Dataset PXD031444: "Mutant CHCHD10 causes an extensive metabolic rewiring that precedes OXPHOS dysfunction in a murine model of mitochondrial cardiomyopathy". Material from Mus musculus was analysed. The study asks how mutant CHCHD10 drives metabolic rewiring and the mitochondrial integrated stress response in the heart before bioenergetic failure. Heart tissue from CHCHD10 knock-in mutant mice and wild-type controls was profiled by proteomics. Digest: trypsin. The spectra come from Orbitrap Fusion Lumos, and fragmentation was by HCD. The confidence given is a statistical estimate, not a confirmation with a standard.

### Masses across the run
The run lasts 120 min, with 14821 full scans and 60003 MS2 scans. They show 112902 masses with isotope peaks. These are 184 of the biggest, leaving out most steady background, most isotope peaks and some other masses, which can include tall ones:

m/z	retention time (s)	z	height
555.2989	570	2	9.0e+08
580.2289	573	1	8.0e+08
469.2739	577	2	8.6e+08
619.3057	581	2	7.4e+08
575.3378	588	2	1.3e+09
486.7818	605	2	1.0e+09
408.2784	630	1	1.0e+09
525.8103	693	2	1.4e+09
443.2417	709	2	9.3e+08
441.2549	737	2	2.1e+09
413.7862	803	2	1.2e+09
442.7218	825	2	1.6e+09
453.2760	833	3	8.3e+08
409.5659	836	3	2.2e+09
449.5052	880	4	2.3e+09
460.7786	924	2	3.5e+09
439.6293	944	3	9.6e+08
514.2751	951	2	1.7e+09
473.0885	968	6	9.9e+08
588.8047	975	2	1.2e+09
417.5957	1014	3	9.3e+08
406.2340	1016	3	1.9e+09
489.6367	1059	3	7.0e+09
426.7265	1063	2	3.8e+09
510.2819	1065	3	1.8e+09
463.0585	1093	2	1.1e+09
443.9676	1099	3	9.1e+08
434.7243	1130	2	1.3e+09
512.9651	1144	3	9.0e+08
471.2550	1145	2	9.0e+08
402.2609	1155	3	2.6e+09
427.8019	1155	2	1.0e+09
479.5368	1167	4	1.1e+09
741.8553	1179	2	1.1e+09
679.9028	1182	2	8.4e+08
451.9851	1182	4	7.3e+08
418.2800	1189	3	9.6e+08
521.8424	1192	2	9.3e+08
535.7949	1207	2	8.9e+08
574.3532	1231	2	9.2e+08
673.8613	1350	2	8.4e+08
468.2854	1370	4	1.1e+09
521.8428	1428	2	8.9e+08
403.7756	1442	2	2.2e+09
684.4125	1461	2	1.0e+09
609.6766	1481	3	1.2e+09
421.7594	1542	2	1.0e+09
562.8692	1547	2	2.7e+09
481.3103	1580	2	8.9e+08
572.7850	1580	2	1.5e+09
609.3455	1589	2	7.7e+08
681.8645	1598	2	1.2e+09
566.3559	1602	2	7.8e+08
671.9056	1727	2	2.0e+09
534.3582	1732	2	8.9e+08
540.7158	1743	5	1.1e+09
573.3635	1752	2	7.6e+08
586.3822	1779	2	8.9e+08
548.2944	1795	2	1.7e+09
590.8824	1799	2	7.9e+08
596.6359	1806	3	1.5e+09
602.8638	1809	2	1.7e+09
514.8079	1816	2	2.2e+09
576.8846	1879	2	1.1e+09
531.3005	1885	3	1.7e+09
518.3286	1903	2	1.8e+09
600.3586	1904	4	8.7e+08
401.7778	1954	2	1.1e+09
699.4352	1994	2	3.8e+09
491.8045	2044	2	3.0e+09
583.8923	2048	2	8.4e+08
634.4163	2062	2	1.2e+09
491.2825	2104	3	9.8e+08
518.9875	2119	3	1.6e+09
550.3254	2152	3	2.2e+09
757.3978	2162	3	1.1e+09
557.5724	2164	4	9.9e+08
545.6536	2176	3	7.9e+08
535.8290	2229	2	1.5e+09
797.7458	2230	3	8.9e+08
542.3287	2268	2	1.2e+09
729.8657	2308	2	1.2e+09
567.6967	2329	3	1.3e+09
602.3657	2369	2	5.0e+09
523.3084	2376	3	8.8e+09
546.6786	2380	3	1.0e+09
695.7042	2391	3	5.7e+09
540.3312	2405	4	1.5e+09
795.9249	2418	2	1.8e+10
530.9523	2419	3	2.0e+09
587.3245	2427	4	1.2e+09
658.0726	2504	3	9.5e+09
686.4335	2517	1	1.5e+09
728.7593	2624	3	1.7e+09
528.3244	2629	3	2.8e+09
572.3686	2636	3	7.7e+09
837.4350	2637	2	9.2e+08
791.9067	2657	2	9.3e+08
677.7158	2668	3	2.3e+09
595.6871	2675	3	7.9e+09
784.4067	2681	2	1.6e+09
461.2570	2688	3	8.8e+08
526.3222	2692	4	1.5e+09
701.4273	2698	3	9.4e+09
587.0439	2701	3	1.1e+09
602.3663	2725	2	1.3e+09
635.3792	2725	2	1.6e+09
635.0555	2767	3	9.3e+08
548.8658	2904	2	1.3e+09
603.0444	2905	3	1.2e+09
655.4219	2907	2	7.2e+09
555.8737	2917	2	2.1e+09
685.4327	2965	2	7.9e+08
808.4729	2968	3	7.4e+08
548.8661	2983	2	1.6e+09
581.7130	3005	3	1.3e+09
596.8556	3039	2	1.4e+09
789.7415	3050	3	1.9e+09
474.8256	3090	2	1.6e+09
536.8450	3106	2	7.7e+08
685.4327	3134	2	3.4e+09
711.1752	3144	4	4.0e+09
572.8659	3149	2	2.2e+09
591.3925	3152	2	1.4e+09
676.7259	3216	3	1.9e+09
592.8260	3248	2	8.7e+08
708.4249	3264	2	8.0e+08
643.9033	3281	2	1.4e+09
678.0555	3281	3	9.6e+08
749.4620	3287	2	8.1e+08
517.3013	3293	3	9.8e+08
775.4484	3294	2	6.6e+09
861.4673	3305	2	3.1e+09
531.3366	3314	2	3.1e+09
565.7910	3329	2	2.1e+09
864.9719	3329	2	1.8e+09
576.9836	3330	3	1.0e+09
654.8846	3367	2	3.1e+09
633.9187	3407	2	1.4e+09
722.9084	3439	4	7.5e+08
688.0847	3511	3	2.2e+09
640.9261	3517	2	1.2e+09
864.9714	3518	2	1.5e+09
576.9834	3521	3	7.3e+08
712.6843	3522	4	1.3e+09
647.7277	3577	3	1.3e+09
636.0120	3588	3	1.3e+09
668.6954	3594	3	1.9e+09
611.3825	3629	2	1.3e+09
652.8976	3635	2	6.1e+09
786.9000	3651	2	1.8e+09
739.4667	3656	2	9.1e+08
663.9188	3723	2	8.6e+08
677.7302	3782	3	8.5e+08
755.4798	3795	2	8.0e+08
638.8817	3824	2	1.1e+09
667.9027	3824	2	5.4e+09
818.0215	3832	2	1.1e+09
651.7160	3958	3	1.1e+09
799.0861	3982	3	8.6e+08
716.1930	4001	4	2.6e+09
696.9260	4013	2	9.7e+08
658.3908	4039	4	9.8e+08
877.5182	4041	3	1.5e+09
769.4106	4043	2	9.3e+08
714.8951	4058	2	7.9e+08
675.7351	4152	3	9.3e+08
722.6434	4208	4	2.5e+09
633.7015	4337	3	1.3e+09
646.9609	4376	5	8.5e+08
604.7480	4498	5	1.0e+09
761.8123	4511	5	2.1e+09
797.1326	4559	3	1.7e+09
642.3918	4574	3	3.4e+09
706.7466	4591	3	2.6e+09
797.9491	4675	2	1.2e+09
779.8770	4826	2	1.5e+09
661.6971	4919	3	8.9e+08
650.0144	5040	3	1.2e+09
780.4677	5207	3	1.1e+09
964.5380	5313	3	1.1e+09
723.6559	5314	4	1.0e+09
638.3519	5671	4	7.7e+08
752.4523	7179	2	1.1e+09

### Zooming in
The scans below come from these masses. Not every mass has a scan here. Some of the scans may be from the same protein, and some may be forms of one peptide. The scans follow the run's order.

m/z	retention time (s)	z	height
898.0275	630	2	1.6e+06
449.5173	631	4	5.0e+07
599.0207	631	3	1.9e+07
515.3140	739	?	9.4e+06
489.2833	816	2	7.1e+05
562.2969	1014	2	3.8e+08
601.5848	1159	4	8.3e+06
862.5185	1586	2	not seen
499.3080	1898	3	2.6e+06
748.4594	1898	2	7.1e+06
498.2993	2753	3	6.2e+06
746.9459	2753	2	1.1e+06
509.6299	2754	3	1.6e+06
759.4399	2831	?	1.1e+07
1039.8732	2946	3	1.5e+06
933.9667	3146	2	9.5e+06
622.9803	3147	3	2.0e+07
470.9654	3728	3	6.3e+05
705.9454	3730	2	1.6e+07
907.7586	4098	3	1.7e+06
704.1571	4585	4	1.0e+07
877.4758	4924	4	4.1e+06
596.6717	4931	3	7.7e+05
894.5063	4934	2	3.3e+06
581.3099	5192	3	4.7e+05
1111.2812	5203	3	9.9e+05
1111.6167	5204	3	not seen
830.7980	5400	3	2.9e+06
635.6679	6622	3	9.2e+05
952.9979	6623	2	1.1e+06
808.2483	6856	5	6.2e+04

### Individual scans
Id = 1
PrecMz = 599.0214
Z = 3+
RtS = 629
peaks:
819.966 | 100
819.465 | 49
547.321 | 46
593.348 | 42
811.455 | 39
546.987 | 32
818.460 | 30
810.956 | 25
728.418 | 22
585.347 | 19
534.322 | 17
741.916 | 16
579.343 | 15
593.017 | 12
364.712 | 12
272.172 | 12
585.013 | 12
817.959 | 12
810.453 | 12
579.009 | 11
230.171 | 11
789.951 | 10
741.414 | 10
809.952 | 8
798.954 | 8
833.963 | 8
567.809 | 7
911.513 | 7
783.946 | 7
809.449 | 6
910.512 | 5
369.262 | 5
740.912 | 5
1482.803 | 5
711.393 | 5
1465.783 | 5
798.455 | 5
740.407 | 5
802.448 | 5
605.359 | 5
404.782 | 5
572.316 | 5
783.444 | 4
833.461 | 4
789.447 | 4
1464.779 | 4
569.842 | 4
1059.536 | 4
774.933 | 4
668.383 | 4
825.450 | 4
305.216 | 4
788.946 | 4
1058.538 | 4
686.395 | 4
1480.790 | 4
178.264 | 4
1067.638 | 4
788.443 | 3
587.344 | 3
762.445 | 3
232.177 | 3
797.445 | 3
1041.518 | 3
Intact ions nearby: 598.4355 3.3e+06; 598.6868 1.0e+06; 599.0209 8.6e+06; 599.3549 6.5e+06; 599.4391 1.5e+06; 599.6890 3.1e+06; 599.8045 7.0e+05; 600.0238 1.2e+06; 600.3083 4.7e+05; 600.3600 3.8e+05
Rank 1: [TMTpro]-K[TMTpro]AGSDAAASRPR
Reliability: 0.99
Protein: Large ribosomal subunit protein eL6 (Rpl6, P47911)
Annotated peaks: p-NH3^3 at 593.348, y7 at 728.418, b5^2 at 534.322, p-H2O^3 at 593.017, y7^2 at 364.712, y2 at 272.172, b1^2 at 369.262, y7-NH3 at 711.393, b7^2 at 605.359, b2^2 at 404.782, b6^2 at 569.842, y11 iso1 at 1059.536, intact tag at 305.216, y11 at 1058.538, b5 at 1067.638, b10^2 at 762.445, y11-NH3 at 1041.518

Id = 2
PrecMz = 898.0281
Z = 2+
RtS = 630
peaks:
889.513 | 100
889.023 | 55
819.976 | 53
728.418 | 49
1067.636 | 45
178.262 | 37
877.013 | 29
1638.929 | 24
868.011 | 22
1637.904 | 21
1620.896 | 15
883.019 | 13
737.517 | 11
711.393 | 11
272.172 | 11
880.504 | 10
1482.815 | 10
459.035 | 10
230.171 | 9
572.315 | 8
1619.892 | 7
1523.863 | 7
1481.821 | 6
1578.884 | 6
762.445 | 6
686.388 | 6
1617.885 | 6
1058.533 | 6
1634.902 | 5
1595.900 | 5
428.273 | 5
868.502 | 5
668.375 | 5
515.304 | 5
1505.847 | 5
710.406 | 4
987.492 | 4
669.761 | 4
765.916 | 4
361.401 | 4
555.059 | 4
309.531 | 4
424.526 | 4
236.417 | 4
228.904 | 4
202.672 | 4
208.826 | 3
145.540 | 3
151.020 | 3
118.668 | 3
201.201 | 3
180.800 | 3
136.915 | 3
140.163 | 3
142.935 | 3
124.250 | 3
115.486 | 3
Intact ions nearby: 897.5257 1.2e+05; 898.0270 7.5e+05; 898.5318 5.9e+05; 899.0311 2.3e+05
Same neutral mass as scan 1, in a different charge state and at about the same time. Recurring here: scan 1's b5, b10^2, y2, y7 and y11.
Rank 1: [TMTpro]-K[TMTpro]AGSDAAASRPR
Reliability: 0.99
Protein: Large ribosomal subunit protein eL6 (Rpl6, P47911)
Annotated peaks: p-NH3^2 at 889.513, p-H2O^2 at 889.023, y7 at 728.418, b5 at 1067.636, b1 at 737.517, y7-NH3 at 711.393, y2 at 272.172, b10^2 at 762.445, y11 at 1058.533, y3 at 428.273, y4 at 515.304, y7-H2O at 710.406, y10 at 987.492

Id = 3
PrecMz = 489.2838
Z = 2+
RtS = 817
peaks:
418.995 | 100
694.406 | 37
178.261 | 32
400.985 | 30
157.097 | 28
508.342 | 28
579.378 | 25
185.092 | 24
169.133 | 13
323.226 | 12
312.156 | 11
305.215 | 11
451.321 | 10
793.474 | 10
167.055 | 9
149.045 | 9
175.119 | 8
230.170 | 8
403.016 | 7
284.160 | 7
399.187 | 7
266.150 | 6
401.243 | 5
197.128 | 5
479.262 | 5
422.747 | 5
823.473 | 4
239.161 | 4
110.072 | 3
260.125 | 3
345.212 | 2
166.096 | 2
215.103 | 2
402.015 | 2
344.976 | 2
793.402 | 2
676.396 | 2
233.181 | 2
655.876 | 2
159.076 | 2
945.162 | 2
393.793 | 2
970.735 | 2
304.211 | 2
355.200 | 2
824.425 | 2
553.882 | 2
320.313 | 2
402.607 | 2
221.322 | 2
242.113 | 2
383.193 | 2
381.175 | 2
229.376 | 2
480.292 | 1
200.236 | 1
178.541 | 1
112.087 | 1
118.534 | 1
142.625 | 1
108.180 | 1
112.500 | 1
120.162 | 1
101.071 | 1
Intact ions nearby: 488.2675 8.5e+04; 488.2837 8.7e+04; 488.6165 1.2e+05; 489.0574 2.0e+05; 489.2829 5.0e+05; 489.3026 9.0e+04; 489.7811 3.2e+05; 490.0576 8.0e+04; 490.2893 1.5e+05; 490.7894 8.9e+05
Rank 1: SPVDAGK[TMTpro]
Reliability: 0.98
Protein: Carboxymethylenebutenolidase homolog (Cmbl, Q8R1G2)
Annotated peaks: y4 at 694.406, a2 at 157.097, y2 at 508.342, y3 at 579.378, b2 at 185.092, PVD internal at 312.156, intact tag at 305.215, y1 at 451.321, y5 at 793.474, b3 at 284.160, b4 at 399.187, b3-H2O at 266.150, y4-H2O at 676.396, PVDA internal at 383.193, b4-H2O at 381.175

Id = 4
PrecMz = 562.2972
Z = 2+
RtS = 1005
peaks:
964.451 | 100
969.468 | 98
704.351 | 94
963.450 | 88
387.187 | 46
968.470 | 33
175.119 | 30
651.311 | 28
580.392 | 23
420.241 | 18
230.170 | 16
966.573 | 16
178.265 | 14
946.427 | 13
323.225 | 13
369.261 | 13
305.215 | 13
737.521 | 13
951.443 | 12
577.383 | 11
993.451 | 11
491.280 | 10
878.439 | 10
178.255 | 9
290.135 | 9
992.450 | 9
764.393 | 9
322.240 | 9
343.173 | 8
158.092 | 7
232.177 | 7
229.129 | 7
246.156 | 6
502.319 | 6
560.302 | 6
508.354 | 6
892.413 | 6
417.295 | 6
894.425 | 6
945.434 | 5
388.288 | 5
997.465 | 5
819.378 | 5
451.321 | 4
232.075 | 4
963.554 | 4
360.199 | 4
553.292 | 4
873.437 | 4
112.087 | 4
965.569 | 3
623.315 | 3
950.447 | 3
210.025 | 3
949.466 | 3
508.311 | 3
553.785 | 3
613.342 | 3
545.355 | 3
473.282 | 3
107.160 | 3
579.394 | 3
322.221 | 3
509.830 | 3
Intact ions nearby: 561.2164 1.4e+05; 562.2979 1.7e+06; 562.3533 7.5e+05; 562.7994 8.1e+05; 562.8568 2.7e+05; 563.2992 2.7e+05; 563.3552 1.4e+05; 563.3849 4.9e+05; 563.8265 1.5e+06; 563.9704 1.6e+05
Rank 1: [TMTpro]-DAC[Carbamidomethyl]LNAR
Reliability: 0.99
Protein: Sarcoplasmic/endoplasmic reticulum calcium ATPase 2 (Atp2a2, O55143)
Annotated peaks: y6 at 704.351, y1 at 175.119, b3 at 651.311, b1 at 420.241, intact tag at 305.215, b2 at 491.280, b5 at 878.439, b4 at 764.393, y3-NH3 at 343.173, y1-NH3 at 158.092, y2-NH3 at 229.129, y2 at 246.156, y3 at 360.199, p-H2O^2 at 553.292, immonium R-NH3 at 112.087, a3 at 623.315, b6 at 949.466, p-NH3^2 at 553.785, y4 at 473.282

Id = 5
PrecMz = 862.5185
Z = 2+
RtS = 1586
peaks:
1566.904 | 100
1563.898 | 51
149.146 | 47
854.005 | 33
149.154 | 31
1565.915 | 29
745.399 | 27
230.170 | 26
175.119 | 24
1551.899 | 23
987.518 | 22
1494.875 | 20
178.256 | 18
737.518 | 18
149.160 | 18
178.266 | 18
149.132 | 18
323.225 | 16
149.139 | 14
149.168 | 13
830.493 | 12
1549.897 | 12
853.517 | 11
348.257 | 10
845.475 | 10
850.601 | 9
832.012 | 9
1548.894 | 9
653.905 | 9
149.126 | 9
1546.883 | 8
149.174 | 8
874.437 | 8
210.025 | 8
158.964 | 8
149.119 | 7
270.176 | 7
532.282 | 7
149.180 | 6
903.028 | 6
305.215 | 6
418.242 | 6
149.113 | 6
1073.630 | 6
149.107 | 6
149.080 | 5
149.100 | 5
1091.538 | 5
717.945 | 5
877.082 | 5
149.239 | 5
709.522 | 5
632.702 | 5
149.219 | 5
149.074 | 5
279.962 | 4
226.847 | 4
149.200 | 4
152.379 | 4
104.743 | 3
Rank 1: [TMTpro]-K[TMTpro]IEVNNATAR
Reliability: 0.99
Protein: RNA binding protein fox-1 homolog 1 (Rbfox1, Q9JJ43) (or a close relative)
Annotated peaks: p-NH3^2 at 854.005, y7 at 745.399, y1 at 175.119, y9 at 987.518, b1 at 737.518, p-H2O^2 at 853.517, b2 at 850.601, b6^2 at 653.905, y8 at 874.437, y5 at 532.282, intact tag at 305.215, y4 at 418.242, a1 at 709.522

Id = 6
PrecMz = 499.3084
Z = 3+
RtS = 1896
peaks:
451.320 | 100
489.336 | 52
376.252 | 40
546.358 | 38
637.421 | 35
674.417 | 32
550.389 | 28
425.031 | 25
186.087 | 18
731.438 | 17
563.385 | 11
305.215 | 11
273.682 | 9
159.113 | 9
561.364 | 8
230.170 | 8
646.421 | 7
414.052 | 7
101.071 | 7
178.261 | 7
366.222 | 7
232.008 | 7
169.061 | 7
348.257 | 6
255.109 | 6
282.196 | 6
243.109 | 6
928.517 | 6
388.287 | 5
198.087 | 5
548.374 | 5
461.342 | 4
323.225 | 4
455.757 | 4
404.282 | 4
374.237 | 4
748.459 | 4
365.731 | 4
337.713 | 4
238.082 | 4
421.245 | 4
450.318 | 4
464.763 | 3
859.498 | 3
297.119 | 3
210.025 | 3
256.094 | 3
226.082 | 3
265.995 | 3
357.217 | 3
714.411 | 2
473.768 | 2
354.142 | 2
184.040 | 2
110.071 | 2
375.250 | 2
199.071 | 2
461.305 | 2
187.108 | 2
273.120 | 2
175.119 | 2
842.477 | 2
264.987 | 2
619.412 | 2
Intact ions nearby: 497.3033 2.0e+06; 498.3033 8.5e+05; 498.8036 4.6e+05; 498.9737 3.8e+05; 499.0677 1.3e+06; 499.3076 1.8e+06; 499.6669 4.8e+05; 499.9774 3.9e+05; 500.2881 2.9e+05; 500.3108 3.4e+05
Rank 1: [TMTpro]-ALGQGQSVK[TMTpro]
Reliability: 0.99
Protein: Nicotinamide/nicotinic acid mononucleotide adenylyltransferase 3 (Nmnat3, Q99JR6)
Annotated peaks: y1 at 451.320, b2 at 489.336, b1 at 376.252, b3 at 546.358, y3 at 637.421, b4 at 674.417, y2 at 550.389, GQ internal at 186.087, b5 at 731.438, intact tag at 305.215, SV-CO internal at 159.113, a4 at 646.421, immonium Q at 101.071, a1 at 348.257, GQS-H2O internal at 255.109, GQG internal at 243.109, b7-H2O at 928.517, a2 at 461.342, y4-H2O^2 at 374.237, y4-NH3 at 748.459, b6 at 859.498, b5-NH3 at 714.411, SV internal at 187.108, GQS internal at 273.120, b6-NH3 at 842.477, y3-H2O at 619.412

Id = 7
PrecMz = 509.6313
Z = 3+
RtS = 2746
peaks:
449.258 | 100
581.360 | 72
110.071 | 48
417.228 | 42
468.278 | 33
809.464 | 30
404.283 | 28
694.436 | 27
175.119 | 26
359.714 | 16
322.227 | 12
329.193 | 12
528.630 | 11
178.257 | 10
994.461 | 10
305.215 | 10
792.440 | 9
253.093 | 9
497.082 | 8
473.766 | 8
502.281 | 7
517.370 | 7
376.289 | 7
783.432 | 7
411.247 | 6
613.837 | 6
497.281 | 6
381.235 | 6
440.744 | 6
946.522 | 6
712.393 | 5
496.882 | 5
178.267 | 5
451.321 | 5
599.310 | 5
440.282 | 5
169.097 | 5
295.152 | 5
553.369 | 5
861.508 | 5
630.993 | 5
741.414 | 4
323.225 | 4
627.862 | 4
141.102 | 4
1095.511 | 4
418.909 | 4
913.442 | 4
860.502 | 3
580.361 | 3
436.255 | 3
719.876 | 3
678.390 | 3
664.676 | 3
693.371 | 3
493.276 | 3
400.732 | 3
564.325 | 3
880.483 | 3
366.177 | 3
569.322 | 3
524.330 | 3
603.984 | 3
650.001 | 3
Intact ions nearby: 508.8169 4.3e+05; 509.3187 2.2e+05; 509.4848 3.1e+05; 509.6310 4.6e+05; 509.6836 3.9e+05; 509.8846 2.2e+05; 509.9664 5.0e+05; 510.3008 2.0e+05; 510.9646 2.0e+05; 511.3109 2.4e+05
Rank 1: [TMTpro]-YLHDLGIVHR
Reliability: 0.99
Protein: Calcium/calmodulin-dependent protein kinase type 1 (Camk1, Q91YS8)
Annotated peaks: b2 at 581.360, immonium H at 110.071, b4^2 at 417.228, b1 at 468.278, y7 at 809.464, y6 at 694.436, y1 at 175.119, b3^2 at 359.714, intact tag at 305.215, y7-NH3 at 792.440, HD internal at 253.093, b5^2 at 473.766, b6^2 at 502.281, y3 at 411.247, a1 at 440.282, y2-NH3 at 295.152, a2 at 553.369, b6-H2O^2 at 493.276, y5-NH3 at 564.325, LHD internal at 366.177, y4 at 524.330

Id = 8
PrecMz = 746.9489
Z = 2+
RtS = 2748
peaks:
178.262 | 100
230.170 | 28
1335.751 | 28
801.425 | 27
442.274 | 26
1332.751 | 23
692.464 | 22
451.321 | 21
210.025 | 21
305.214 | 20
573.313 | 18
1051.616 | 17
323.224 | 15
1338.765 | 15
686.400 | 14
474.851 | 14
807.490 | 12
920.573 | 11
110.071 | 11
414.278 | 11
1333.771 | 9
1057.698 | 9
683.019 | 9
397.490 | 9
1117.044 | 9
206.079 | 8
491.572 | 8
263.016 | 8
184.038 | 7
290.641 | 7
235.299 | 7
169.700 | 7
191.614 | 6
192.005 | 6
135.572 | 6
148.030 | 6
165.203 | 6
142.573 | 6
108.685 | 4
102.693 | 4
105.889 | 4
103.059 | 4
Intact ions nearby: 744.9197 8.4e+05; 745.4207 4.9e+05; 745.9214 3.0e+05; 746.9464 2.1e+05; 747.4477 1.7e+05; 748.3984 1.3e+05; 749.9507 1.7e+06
Rank 1: [TMTpro]-HMLDLQK[TMTpro]
Reliability: 0.99
Protein: Endophilin-B2 (Sh3glb2, Q8R3V5)
Annotated peaks: b4 at 801.425, b1 at 442.274, y3 at 692.464, y1 at 451.321, intact tag at 305.214, b2 at 573.313, y6 at 1051.616, b3 at 686.400, y4 at 807.490, y5 at 920.573, immonium H at 110.071, a1 at 414.278

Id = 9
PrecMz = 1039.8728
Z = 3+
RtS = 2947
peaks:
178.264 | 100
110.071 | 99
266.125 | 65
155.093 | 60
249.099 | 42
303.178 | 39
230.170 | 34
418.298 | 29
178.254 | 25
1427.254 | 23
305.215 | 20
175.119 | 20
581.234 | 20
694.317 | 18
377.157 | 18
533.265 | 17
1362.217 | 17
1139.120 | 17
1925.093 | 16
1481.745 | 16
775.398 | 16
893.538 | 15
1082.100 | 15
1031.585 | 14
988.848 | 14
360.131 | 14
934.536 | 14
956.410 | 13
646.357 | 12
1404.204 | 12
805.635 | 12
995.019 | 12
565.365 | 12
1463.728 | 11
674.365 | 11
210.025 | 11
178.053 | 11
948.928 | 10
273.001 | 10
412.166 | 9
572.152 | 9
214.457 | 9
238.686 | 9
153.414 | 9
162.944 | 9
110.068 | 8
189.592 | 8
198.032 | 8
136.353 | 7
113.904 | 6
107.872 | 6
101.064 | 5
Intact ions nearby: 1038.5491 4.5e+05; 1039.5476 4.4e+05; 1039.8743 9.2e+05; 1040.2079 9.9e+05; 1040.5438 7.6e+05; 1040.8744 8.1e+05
Rank 1: HQEGEIFDTEK[TMTpro]EK[TMTpro]YEITEQR
Reliability: 0.99
Protein: Large ribosomal subunit protein eL6 (Rpl6, P47911)
Annotated peaks: immonium H at 110.071, b2 at 266.125, b2-NH3 at 249.099, y2 at 303.178, intact tag at 305.215, y1 at 175.119, b5 at 581.234, b6 at 694.317, b3-H2O at 377.157, y4 at 533.265, y17^2 at 1362.217, y13^2 at 1139.120, y19-H2O^2 at 1481.745, y6 at 775.398, b8 at 956.410, y5 at 646.357, b19-NH3^2 at 1463.728

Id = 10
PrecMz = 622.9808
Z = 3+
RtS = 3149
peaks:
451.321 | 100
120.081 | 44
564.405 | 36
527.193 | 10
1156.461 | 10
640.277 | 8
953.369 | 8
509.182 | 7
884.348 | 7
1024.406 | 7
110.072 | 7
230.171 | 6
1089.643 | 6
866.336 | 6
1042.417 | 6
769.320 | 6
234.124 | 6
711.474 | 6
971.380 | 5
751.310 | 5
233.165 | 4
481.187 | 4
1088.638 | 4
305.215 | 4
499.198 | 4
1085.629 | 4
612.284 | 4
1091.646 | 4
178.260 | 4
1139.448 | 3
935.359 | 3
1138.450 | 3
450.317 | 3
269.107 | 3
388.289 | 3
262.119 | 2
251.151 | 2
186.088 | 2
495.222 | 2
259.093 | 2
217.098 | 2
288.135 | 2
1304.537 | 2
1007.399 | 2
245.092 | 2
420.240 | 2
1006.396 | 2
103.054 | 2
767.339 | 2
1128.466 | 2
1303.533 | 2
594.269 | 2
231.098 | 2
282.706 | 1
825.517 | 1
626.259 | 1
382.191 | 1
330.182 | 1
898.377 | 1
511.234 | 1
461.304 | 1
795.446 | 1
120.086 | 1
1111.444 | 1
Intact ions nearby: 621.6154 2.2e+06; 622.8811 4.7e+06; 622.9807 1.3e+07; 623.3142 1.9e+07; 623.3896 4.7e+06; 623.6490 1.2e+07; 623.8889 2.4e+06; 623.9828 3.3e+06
Rank 1: EEMHLEDSANFIK[TMTpro]
Reliability: 0.99
Protein: Sarcoplasmic/endoplasmic reticulum calcium ATPase 2 (Atp2a2, O55143)
Annotated peaks: y1 at 451.321, immonium F at 120.081, y2 at 564.405, b4 at 527.193, b10 at 1156.461, b5 at 640.277, b8-H2O at 953.369, b4-H2O at 509.182, b7 at 884.348, b9-H2O at 1024.406, immonium H at 110.072, b7-H2O at 866.336, b9 at 1042.417, b6 at 769.320, NF-CO internal at 234.124, y3 at 711.474, b8 at 971.380, b6-H2O at 751.310, intact tag at 305.215, a4 at 499.198, a5 at 612.284, b10-H2O iso1 at 1139.448, b10-H2O at 1138.450, MH internal at 269.107, NF internal at 262.119, HL internal at 251.151, AN internal at 186.088, HLED internal at 495.222, b2 at 259.093, b11 iso1 at 1304.537, a10 at 1128.466, b11 at 1303.533, a2 at 231.098, y2^2 at 282.706, y4 at 825.517, MHL internal at 382.191, EMHL internal at 511.234

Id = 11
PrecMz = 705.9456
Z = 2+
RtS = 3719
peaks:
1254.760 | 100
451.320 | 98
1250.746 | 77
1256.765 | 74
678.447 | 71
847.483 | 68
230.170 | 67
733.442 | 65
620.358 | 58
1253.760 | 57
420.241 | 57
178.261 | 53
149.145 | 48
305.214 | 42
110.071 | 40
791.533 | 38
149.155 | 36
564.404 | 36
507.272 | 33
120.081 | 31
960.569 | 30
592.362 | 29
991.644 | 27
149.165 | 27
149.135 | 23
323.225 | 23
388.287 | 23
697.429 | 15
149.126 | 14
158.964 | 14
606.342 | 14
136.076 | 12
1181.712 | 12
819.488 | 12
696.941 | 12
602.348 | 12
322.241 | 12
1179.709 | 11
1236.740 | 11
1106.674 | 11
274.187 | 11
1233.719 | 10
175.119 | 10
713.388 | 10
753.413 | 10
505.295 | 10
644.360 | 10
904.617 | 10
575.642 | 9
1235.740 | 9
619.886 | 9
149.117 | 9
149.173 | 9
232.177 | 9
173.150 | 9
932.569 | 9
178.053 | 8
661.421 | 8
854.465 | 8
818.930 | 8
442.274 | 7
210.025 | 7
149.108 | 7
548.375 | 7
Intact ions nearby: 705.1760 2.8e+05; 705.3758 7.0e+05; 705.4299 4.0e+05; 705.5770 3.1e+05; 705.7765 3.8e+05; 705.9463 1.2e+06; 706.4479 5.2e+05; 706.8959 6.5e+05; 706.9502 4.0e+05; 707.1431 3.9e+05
Rank 1: [TMTpro]-DSLINLK[TMTpro]
Reliability: 0.99
Protein: CDGSH iron-sulfur domain-containing protein 2 (Cisd2, Q9CQB5)
Annotated peaks: y1 at 451.320, y3 at 678.447, b5 at 847.483, b4 at 733.442, b3 at 620.358, b1 at 420.241, intact tag at 305.214, y4 at 791.533, y2 at 564.404, b2 at 507.272, b6 at 960.569, a3 at 592.362, y6 at 991.644, p-NH3^2 at 697.429, a5 at 819.488, p-H2O^2 at 696.941, b3-H2O at 602.348, y5 at 904.617, a6 at 932.569, y3-NH3 at 661.421

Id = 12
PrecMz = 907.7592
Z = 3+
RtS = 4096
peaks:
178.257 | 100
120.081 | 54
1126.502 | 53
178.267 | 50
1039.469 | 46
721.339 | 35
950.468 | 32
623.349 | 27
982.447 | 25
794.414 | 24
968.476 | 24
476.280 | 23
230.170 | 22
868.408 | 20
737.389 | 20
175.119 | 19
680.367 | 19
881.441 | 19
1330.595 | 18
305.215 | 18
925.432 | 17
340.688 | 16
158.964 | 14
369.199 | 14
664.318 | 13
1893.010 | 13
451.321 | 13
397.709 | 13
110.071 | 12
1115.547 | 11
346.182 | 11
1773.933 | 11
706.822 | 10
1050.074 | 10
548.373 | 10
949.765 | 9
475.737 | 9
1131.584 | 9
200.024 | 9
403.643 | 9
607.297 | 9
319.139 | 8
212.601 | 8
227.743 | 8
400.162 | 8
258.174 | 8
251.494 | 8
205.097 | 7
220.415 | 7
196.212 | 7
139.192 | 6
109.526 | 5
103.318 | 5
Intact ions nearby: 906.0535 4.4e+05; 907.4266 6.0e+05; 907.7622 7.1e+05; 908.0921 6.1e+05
Rank 1: no reliable match

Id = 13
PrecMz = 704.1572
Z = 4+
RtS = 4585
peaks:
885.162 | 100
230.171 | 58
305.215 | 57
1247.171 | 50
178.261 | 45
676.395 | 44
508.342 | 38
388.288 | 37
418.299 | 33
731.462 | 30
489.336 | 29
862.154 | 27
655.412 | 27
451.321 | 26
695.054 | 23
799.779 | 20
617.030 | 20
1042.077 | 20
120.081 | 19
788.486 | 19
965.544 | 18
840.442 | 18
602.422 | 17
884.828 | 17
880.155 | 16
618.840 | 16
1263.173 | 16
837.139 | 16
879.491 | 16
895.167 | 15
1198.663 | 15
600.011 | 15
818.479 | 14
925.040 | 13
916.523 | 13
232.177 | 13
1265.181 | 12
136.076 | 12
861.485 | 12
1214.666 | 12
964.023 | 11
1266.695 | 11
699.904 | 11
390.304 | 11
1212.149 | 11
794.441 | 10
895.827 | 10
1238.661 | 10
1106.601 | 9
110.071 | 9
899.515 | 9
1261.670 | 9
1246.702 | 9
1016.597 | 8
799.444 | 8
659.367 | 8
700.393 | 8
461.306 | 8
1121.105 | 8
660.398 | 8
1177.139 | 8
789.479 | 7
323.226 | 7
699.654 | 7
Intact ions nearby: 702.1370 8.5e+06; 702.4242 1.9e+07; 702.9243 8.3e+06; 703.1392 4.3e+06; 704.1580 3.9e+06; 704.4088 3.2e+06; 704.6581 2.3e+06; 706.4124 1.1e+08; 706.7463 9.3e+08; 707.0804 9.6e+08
Rank 1: [TMTpro]-LALEGVEK[TMTpro]ERDFYFGK[TMTpro]
Reliability: 0.99
Protein: Microtubule-associated protein RP/EB family member 2 (Mapre2, Q8R001)
Annotated peaks: intact tag at 305.215, y2 at 508.342, b1 at 418.299, b4 at 731.462, b2 at 489.336, y3 at 655.412, y1 at 451.321, y12^3 at 695.054, y15^3 iso1 at 799.779, b11^3 at 617.030, y12^2 at 1042.077, immonium F at 120.081, b5 at 788.486, y5 at 965.544, b3 at 602.422, y7^2 at 618.840, y15^2 at 1198.663, y9^3 at 600.011, y4 at 818.479, b11^2 at 925.040, b11-NH3^2 at 916.523, immonium Y at 136.076, p-NH3^4 at 699.904, a1 at 390.304, y13^2 at 1106.601, y9^2 at 899.515, b7 at 1016.597, y15^3 at 799.444, b9^2 at 789.479, p-H2O^4 at 699.654

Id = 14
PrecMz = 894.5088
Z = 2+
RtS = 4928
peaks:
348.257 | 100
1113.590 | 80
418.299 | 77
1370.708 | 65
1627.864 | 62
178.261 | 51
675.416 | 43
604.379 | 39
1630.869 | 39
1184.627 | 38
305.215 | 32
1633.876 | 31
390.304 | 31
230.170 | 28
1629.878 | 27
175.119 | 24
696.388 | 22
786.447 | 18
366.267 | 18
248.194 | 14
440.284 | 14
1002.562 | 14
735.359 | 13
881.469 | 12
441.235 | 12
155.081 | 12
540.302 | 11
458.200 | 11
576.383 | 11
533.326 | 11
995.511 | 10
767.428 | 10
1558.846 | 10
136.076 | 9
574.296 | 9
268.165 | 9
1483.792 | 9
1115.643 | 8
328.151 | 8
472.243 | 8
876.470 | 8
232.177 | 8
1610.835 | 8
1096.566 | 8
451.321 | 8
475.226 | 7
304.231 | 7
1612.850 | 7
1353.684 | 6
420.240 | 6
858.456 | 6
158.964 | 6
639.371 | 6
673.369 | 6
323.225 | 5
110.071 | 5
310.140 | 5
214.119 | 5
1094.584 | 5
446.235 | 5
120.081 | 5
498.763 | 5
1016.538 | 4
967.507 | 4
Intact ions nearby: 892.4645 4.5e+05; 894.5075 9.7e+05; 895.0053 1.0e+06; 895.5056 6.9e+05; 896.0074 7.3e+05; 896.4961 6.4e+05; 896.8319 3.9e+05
Rank 1: [TMTpro]-LWAPTELVVNGER
Reliability: 0.90
Protein: Trans-1,2-dihydrobenzene-1,2-diol dehydrogenase (Dhdh, Q9DBB8)
Annotated peaks: y10 at 1113.590, b1 at 418.299, y12 at 1370.708, b3 at 675.416, b2 at 604.379, y11 at 1184.627, intact tag at 305.215, a1 at 390.304, y1 at 175.119, y7 at 786.447, b6 at 1002.562, PTEL internal at 441.235, PTELV internal at 540.302, y4-NH3 at 458.200, a2 at 576.383, y5 at 574.296, b7 at 1115.643, PTE internal at 328.151, y10-NH3 at 1096.566, y4 at 475.226, y12-NH3 at 1353.684, PTELVV internal at 639.371, y6 at 673.369, PTE-H2O internal at 310.140, VN internal at 214.119, y9 at 1016.538

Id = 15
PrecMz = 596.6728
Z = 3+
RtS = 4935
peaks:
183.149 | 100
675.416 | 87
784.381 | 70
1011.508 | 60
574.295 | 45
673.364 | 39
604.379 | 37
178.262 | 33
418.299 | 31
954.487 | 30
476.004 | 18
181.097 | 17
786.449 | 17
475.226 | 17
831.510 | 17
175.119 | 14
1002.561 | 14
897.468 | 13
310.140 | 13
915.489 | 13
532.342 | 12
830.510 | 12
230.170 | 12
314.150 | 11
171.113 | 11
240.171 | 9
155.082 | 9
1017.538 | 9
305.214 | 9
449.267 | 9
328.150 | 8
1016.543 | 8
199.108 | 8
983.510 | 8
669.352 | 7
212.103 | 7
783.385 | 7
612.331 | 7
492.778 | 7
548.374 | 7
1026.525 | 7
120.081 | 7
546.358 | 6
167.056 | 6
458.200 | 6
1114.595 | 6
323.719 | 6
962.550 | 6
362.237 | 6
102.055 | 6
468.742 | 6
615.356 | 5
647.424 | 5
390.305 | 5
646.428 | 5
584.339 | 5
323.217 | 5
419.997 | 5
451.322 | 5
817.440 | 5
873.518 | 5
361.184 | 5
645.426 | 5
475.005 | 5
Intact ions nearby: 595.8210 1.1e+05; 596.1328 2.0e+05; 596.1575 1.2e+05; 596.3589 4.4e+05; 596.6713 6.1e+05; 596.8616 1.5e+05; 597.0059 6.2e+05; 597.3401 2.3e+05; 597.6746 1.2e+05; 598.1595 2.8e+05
The same neutral mass as scan 14, at another charge and at about the same time. Shared peaks include scan 14's b3, b6, y1, y4, y5, y6, y7 and y9.
Rank 1: [TMTpro]-LWAPTELVVNGER
Reliability: 0.99
Protein: Trans-1,2-dihydrobenzene-1,2-diol dehydrogenase (Dhdh, Q9DBB8)
Annotated peaks: b3 at 675.416, y5 at 574.295, y6 at 673.364, b2 at 604.379, b1 at 418.299, y3^2 at 181.097, y7 at 786.449, y4 at 475.226, y1 at 175.119, b6 at 1002.561, PTE-H2O internal at 310.140, y8 at 915.489, y9 iso1 at 1017.538, intact tag at 305.214, PTE internal at 328.150, y9 at 1016.543, y4-NH3 at 458.200, immonium E at 102.055, a3 at 647.424, a1 at 390.305, b5 at 873.518, y3 at 361.184

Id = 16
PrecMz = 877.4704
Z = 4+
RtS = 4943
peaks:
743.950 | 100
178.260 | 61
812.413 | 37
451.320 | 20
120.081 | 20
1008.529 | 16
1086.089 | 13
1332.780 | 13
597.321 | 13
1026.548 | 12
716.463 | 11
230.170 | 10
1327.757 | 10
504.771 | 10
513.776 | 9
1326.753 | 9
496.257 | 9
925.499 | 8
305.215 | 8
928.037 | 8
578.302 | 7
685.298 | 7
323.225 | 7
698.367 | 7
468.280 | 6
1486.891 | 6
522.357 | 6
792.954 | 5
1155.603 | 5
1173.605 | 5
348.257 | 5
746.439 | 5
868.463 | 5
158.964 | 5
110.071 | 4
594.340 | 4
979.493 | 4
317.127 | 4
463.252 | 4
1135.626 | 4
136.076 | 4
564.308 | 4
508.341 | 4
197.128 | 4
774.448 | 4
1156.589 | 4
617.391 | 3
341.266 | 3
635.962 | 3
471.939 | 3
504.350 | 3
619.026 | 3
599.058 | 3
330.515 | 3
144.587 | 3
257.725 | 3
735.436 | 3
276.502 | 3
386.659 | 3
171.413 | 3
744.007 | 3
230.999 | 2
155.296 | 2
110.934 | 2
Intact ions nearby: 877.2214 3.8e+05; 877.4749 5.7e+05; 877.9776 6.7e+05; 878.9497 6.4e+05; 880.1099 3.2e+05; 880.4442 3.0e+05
Rank 1: [TMTpro]-YETNLTFVGC[Carbamidomethyl]VGM[Oxidation]LDPPRIEVASSVK[TMTpro]
Reliability: 0.90
Protein: Sarcoplasmic/endoplasmic reticulum calcium ATPase 2 (Atp2a2, O55143)
Annotated peaks: y11^2 at 743.950, b4 at 812.413, y1 at 451.320, immonium F at 120.081, b6-H2O at 1008.529, b2 at 597.321, b6 at 1026.548, b5 at 925.499, intact tag at 305.215, b3 at 698.367, b1 at 468.280, y11 at 1486.891, y12-NH3^2 at 792.954, b7-H2O at 1155.603, b7 at 1173.605, VGC[Carbamidomethyl] internal at 317.127, immonium Y at 136.076, b7-NH3 at 1156.589, y11-NH3^2 at 735.436

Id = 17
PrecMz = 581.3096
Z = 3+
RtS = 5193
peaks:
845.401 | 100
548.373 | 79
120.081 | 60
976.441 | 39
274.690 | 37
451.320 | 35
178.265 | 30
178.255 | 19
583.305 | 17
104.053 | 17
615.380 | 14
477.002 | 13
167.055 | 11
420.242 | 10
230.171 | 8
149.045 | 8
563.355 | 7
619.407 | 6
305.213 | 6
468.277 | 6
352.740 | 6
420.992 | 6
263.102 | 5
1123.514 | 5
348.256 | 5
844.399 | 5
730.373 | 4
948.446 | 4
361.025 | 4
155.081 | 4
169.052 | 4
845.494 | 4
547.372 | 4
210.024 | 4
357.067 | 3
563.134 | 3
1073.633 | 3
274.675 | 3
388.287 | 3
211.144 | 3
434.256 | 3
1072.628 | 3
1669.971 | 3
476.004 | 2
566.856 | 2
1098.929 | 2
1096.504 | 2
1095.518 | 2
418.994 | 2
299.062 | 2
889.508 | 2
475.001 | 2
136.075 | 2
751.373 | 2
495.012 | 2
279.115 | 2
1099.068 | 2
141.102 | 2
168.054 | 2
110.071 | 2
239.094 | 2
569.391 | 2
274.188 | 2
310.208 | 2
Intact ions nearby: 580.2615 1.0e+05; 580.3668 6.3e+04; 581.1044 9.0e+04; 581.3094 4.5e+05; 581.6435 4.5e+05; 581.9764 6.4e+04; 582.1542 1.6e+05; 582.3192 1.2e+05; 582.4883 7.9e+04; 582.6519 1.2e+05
Rank 1: [TMTpro]-DYFDMFAPK[TMTpro]
Reliability: 0.99
Protein: Paxillin (Pxn, Q8VI36)
Annotated peaks: b4 at 845.401, y2 at 548.373, immonium F at 120.081, b5 at 976.441, y2^2 at 274.690, y1 at 451.320, b2 at 583.305, immonium M at 104.053, b1 at 420.242, y3 at 619.407, intact tag at 305.213, FD internal at 263.102, b6 at 1123.514, b3 at 730.373, a5 at 948.446, a6 at 1095.518, immonium Y at 136.075, MF internal at 279.115, y3^2 at 310.208

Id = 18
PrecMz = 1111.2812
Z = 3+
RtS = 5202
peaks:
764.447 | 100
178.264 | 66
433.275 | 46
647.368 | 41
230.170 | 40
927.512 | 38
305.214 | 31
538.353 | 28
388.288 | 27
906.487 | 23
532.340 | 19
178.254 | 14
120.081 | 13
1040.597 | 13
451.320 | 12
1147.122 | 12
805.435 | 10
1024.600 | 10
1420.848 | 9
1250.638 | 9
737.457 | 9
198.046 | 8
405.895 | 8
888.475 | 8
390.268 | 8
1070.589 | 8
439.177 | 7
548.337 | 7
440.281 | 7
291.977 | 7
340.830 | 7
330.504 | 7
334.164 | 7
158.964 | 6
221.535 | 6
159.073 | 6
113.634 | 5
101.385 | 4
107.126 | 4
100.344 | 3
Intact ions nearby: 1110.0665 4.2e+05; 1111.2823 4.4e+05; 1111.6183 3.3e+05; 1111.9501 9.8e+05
Rank 1: [TMTpro]-QVDGTTFQSIYSLDK[TMTpro]LYPESK[TMTpro]
Reliability: 0.99
Protein: Large ribosomal subunit protein mL62 (Mrpl58, Q8R035)
Annotated peaks: y4 at 764.447, b1 at 433.275, b3 at 647.368, y5 at 927.512, intact tag at 305.214, y2 at 538.353, b6 at 906.487, b2 at 532.340, immonium F at 120.081, y6 at 1040.597, y1 at 451.320, b5 at 805.435, b9-H2O at 1250.638, b6-H2O at 888.475, DK[TMTpro] internal at 548.337

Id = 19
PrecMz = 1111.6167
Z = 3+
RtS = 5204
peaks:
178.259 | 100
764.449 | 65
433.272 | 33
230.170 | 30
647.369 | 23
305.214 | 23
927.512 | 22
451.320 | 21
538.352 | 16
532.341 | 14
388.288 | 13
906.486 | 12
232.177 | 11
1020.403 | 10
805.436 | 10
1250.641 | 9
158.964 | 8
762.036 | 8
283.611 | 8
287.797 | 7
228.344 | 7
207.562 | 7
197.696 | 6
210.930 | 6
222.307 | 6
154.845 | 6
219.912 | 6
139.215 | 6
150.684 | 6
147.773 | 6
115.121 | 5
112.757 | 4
Rank 1: [TMTpro]-QVDGTTFQSIYSLDK[TMTpro]LYPESK[TMTpro] selected as M+1
Reliability: 0.90
Protein: Large ribosomal subunit protein mL62 (Mrpl58, Q8R035)
Annotated peaks: y4 at 764.449, b1 at 433.272, b3 at 647.369, intact tag at 305.214, y5 at 927.512, y1 at 451.320, y2 at 538.352, b2 at 532.341, b6 at 906.486, b5 at 805.436, b9-H2O at 1250.641

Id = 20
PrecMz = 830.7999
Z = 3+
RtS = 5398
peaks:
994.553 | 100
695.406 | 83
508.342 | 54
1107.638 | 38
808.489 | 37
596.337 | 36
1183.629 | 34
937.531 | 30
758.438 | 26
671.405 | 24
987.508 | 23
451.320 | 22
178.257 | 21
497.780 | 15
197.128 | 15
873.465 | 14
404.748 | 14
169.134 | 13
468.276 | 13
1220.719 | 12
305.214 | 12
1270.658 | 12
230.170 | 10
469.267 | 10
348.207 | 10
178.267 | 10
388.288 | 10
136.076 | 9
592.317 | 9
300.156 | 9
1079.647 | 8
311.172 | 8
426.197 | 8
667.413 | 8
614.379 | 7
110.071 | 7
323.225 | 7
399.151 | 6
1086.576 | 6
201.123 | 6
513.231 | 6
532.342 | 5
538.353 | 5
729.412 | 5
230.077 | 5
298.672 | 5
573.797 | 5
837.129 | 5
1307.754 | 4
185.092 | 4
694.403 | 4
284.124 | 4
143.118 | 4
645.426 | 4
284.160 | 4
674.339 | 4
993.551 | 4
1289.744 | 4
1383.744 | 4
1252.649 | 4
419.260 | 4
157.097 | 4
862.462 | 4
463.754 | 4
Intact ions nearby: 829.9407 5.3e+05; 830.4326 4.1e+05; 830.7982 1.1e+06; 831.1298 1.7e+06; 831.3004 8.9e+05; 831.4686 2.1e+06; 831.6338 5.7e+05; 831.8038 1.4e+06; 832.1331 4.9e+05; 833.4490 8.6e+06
Rank 1: [TMTpro]-YQVIEGIISPVNDSYGK[TMTpro]
Reliability: 0.99
Protein: Nicotinamide/nicotinic acid mononucleotide adenylyltransferase 3 (Nmnat3, Q99JR6)
Annotated peaks: b6 at 994.553, b3 at 695.406, y2 at 508.342, b7 at 1107.638, b4 at 808.489, b2 at 596.337, y8 at 1183.629, b5 at 937.531, y4 at 758.438, y3 at 671.405, y6 at 987.508, y1 at 451.320, PV internal at 197.128, y5 at 873.465, PV-CO internal at 169.134, b1 at 468.276, b8 at 1220.719, intact tag at 305.214, y9 at 1270.658, immonium Y at 136.076, y8^2 at 592.317, IEG internal at 300.156, a7 at 1079.647, PVN internal at 311.172, PVND internal at 426.197, a3 at 667.413, y7 at 1086.576, IS internal at 201.123, PVNDS internal at 513.231, ND internal at 230.077, b9 at 1307.754, SP internal at 185.092, SPV internal at 284.160, b9-H2O at 1289.744, y10 at 1383.744, y9-H2O at 1252.649, SP-CO internal at 157.097

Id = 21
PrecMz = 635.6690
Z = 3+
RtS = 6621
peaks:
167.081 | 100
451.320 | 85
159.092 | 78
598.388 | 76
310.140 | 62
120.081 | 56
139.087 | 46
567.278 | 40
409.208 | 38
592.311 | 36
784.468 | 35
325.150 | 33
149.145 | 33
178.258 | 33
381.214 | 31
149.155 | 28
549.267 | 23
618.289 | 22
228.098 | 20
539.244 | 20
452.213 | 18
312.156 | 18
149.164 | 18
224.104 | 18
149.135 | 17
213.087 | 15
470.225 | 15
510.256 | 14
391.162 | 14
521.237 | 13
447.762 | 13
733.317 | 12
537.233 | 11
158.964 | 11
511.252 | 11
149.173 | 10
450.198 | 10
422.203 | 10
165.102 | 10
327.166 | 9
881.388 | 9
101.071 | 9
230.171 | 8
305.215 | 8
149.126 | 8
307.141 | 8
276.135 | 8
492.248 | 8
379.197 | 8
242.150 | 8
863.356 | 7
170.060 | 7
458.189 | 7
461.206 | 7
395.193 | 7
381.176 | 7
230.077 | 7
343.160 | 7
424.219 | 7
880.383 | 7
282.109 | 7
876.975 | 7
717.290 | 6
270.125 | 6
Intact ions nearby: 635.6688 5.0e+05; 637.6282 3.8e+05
Rank 1: FQDNLDFIQWFK[TMTpro]
Reliability: 0.99
Protein: Microtubule-associated protein RP/EB family member 2 (Mapre2, Q8R001)
Annotated peaks: y1 at 451.320, immonium W at 159.092, y2 at 598.388, immonium F at 120.081, y3 at 784.468, b5 at 618.289, b3 at 391.162, b6 at 733.317, immonium Q at 101.071, intact tag at 305.215, b2 at 276.135, b7-NH3 at 863.356, DNLD internal at 458.189, DNL internal at 343.160, b7 at 880.383

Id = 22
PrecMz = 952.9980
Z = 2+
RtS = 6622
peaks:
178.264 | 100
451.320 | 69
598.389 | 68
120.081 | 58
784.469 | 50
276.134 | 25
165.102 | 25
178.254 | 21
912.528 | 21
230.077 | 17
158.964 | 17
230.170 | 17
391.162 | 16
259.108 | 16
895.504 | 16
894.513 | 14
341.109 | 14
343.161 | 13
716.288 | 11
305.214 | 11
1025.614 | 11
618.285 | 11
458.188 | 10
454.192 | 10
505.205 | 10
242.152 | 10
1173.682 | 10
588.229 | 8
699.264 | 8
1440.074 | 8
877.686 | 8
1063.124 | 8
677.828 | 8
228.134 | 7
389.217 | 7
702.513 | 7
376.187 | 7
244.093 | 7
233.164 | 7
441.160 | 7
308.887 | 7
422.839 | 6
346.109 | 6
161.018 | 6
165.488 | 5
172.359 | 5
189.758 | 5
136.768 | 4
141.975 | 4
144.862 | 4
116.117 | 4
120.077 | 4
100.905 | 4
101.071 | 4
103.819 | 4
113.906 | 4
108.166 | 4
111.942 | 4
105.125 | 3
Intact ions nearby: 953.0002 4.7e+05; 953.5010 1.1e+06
The same neutral mass as scan 21, in a different charge state and at about the same time. Shared peaks include scan 21's b2, b3, b5, y1, y2 and y3.
Rank 1: FQDNLDFIQWFK[TMTpro]
Reliability: 0.99
Protein: Microtubule-associated protein RP/EB family member 2 (Mapre2, Q8R001)
Annotated peaks: y1 at 451.320, y2 at 598.389, immonium F at 120.081, y3 at 784.469, b2 at 276.134, y4 at 912.528, DN internal at 230.077, b3 at 391.162, b2-NH3 at 259.108, y4-NH3 at 895.504, y4-H2O at 894.513, DNL internal at 343.161, b6-NH3 at 716.288, intact tag at 305.214, y5 at 1025.614, b5 at 618.285, DNLD internal at 458.188, b4 at 505.205, IQ internal at 242.152, NL internal at 228.134, FIQ internal at 389.217, LDF internal at 376.187, QD internal at 244.093, immonium Q at 101.071

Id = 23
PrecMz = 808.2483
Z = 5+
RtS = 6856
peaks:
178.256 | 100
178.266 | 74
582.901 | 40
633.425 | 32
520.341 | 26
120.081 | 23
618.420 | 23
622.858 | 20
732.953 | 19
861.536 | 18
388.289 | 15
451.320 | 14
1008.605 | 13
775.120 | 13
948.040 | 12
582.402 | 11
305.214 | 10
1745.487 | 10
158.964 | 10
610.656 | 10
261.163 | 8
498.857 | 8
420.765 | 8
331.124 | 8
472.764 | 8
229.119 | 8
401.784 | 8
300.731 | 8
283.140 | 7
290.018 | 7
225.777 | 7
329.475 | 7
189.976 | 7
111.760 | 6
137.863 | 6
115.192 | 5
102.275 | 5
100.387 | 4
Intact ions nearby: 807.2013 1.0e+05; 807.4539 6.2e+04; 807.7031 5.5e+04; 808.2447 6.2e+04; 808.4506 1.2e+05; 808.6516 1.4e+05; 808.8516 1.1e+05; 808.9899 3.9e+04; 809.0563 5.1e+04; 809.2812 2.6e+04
Rank 1: SK[TMTpro]IVEFLQSFDEITAMTGDGVNDAPALK[TMTpro]K[TMTpro]
Reliability: 0.90
Protein: Sarcoplasmic/endoplasmic reticulum calcium ATPase 2 (Atp2a2, O55143)
Annotated peaks: y5^2 at 582.901, b3 at 633.425, b2 at 520.341, immonium F at 120.081, y6^2 at 618.420, y8^2 at 732.953, b5 at 861.536, y1 at 451.320, b6 at 1008.605, intact tag at 305.214, y3^2 at 498.857, TGDG internal at 331.124

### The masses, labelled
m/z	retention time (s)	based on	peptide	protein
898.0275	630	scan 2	[TMTpro]-K[TMTpro]AGSDAAASRPR	Rpl6
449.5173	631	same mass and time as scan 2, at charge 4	[TMTpro]-K[TMTpro]AGSDAAASRPR	Rpl6
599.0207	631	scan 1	[TMTpro]-K[TMTpro]AGSDAAASRPR	Rpl6
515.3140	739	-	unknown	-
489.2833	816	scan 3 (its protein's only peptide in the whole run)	SPVDAGK[TMTpro]	Cmbl (rests on one peptide)
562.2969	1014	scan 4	[TMTpro]-DAC[Carbamidomethyl]LNAR	Atp2a2
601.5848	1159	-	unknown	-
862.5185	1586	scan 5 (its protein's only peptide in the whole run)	[TMTpro]-K[TMTpro]IEVNNATAR	Rbfox1 (or a close relative) (rests on one peptide)
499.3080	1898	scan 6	[TMTpro]-ALGQGQSVK[TMTpro]	Nmnat3
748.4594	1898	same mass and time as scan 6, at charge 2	[TMTpro]-ALGQGQSVK[TMTpro]	Nmnat3
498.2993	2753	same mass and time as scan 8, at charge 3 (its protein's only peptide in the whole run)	[TMTpro]-HMLDLQK[TMTpro]	Sh3glb2 (rests on one peptide)
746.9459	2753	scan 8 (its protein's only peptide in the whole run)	[TMTpro]-HMLDLQK[TMTpro]	Sh3glb2 (rests on one peptide)
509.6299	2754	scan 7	[TMTpro]-YLHDLGIVHR	Camk1
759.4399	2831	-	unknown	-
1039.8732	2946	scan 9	HQEGEIFDTEK[TMTpro]EK[TMTpro]YEITEQR	Rpl6
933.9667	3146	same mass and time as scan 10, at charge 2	EEMHLEDSANFIK[TMTpro]	Atp2a2
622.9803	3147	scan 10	EEMHLEDSANFIK[TMTpro]	Atp2a2
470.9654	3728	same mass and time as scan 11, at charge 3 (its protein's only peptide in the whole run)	[TMTpro]-DSLINLK[TMTpro]	Cisd2 (rests on one peptide)
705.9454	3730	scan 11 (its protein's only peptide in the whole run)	[TMTpro]-DSLINLK[TMTpro]	Cisd2 (rests on one peptide)
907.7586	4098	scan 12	unknown	-
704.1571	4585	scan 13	[TMTpro]-LALEGVEK[TMTpro]ERDFYFGK[TMTpro]	Mapre2
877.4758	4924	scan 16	[TMTpro]-YETNLTFVGC[Carbamidomethyl]VGM[Oxidation]LDPPRIEVASSVK[TMTpro]	Atp2a2
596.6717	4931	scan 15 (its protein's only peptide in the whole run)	[TMTpro]-LWAPTELVVNGER	Dhdh (rests on one peptide)
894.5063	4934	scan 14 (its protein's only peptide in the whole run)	[TMTpro]-LWAPTELVVNGER	Dhdh (rests on one peptide)
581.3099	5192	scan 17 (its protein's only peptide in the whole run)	[TMTpro]-DYFDMFAPK[TMTpro]	Pxn (rests on one peptide)
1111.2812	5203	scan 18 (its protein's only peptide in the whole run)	[TMTpro]-QVDGTTFQSIYSLDK[TMTpro]LYPESK[TMTpro]	Mrpl58 (rests on one peptide)
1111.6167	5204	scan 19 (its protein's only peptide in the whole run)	[TMTpro]-QVDGTTFQSIYSLDK[TMTpro]LYPESK[TMTpro] selected as M+1	Mrpl58 (rests on one peptide)
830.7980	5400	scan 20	[TMTpro]-YQVIEGIISPVNDSYGK[TMTpro]	Nmnat3
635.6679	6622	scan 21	FQDNLDFIQWFK[TMTpro]	Mapre2
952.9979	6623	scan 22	FQDNLDFIQWFK[TMTpro]	Mapre2
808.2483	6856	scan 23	SK[TMTpro]IVEFLQSFDEITAMTGDGVNDAPALK[TMTpro]K[TMTpro]	Atp2a2

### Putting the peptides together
- Scans 1, 2 and 9: 2 peptides of Large ribosomal subunit protein eL6 (Rpl6, P47911). These scans cover residues 18-29 and 235-254 of its 296 residues.
- Scans 4, 10, 16 and 23: 4 peptides of Sarcoplasmic/endoplasmic reticulum calcium ATPase 2 (Atp2a2, O55143). These scans cover residues 573-611, 667-673 and 684-712 of its 1044 residues.
- Scans 6 and 20: 2 peptides of Nicotinamide/nicotinic acid mononucleotide adenylyltransferase 3 (Nmnat3, Q99JR6). These scans cover residues 39-55 and 207-215 of its 245 residues.
- Scans 13, 21 and 22: 2 peptides of Microtubule-associated protein RP/EB family member 2 (Mapre2, Q8R001). These scans cover residues 143-154 and 255-270 of its 326 residues.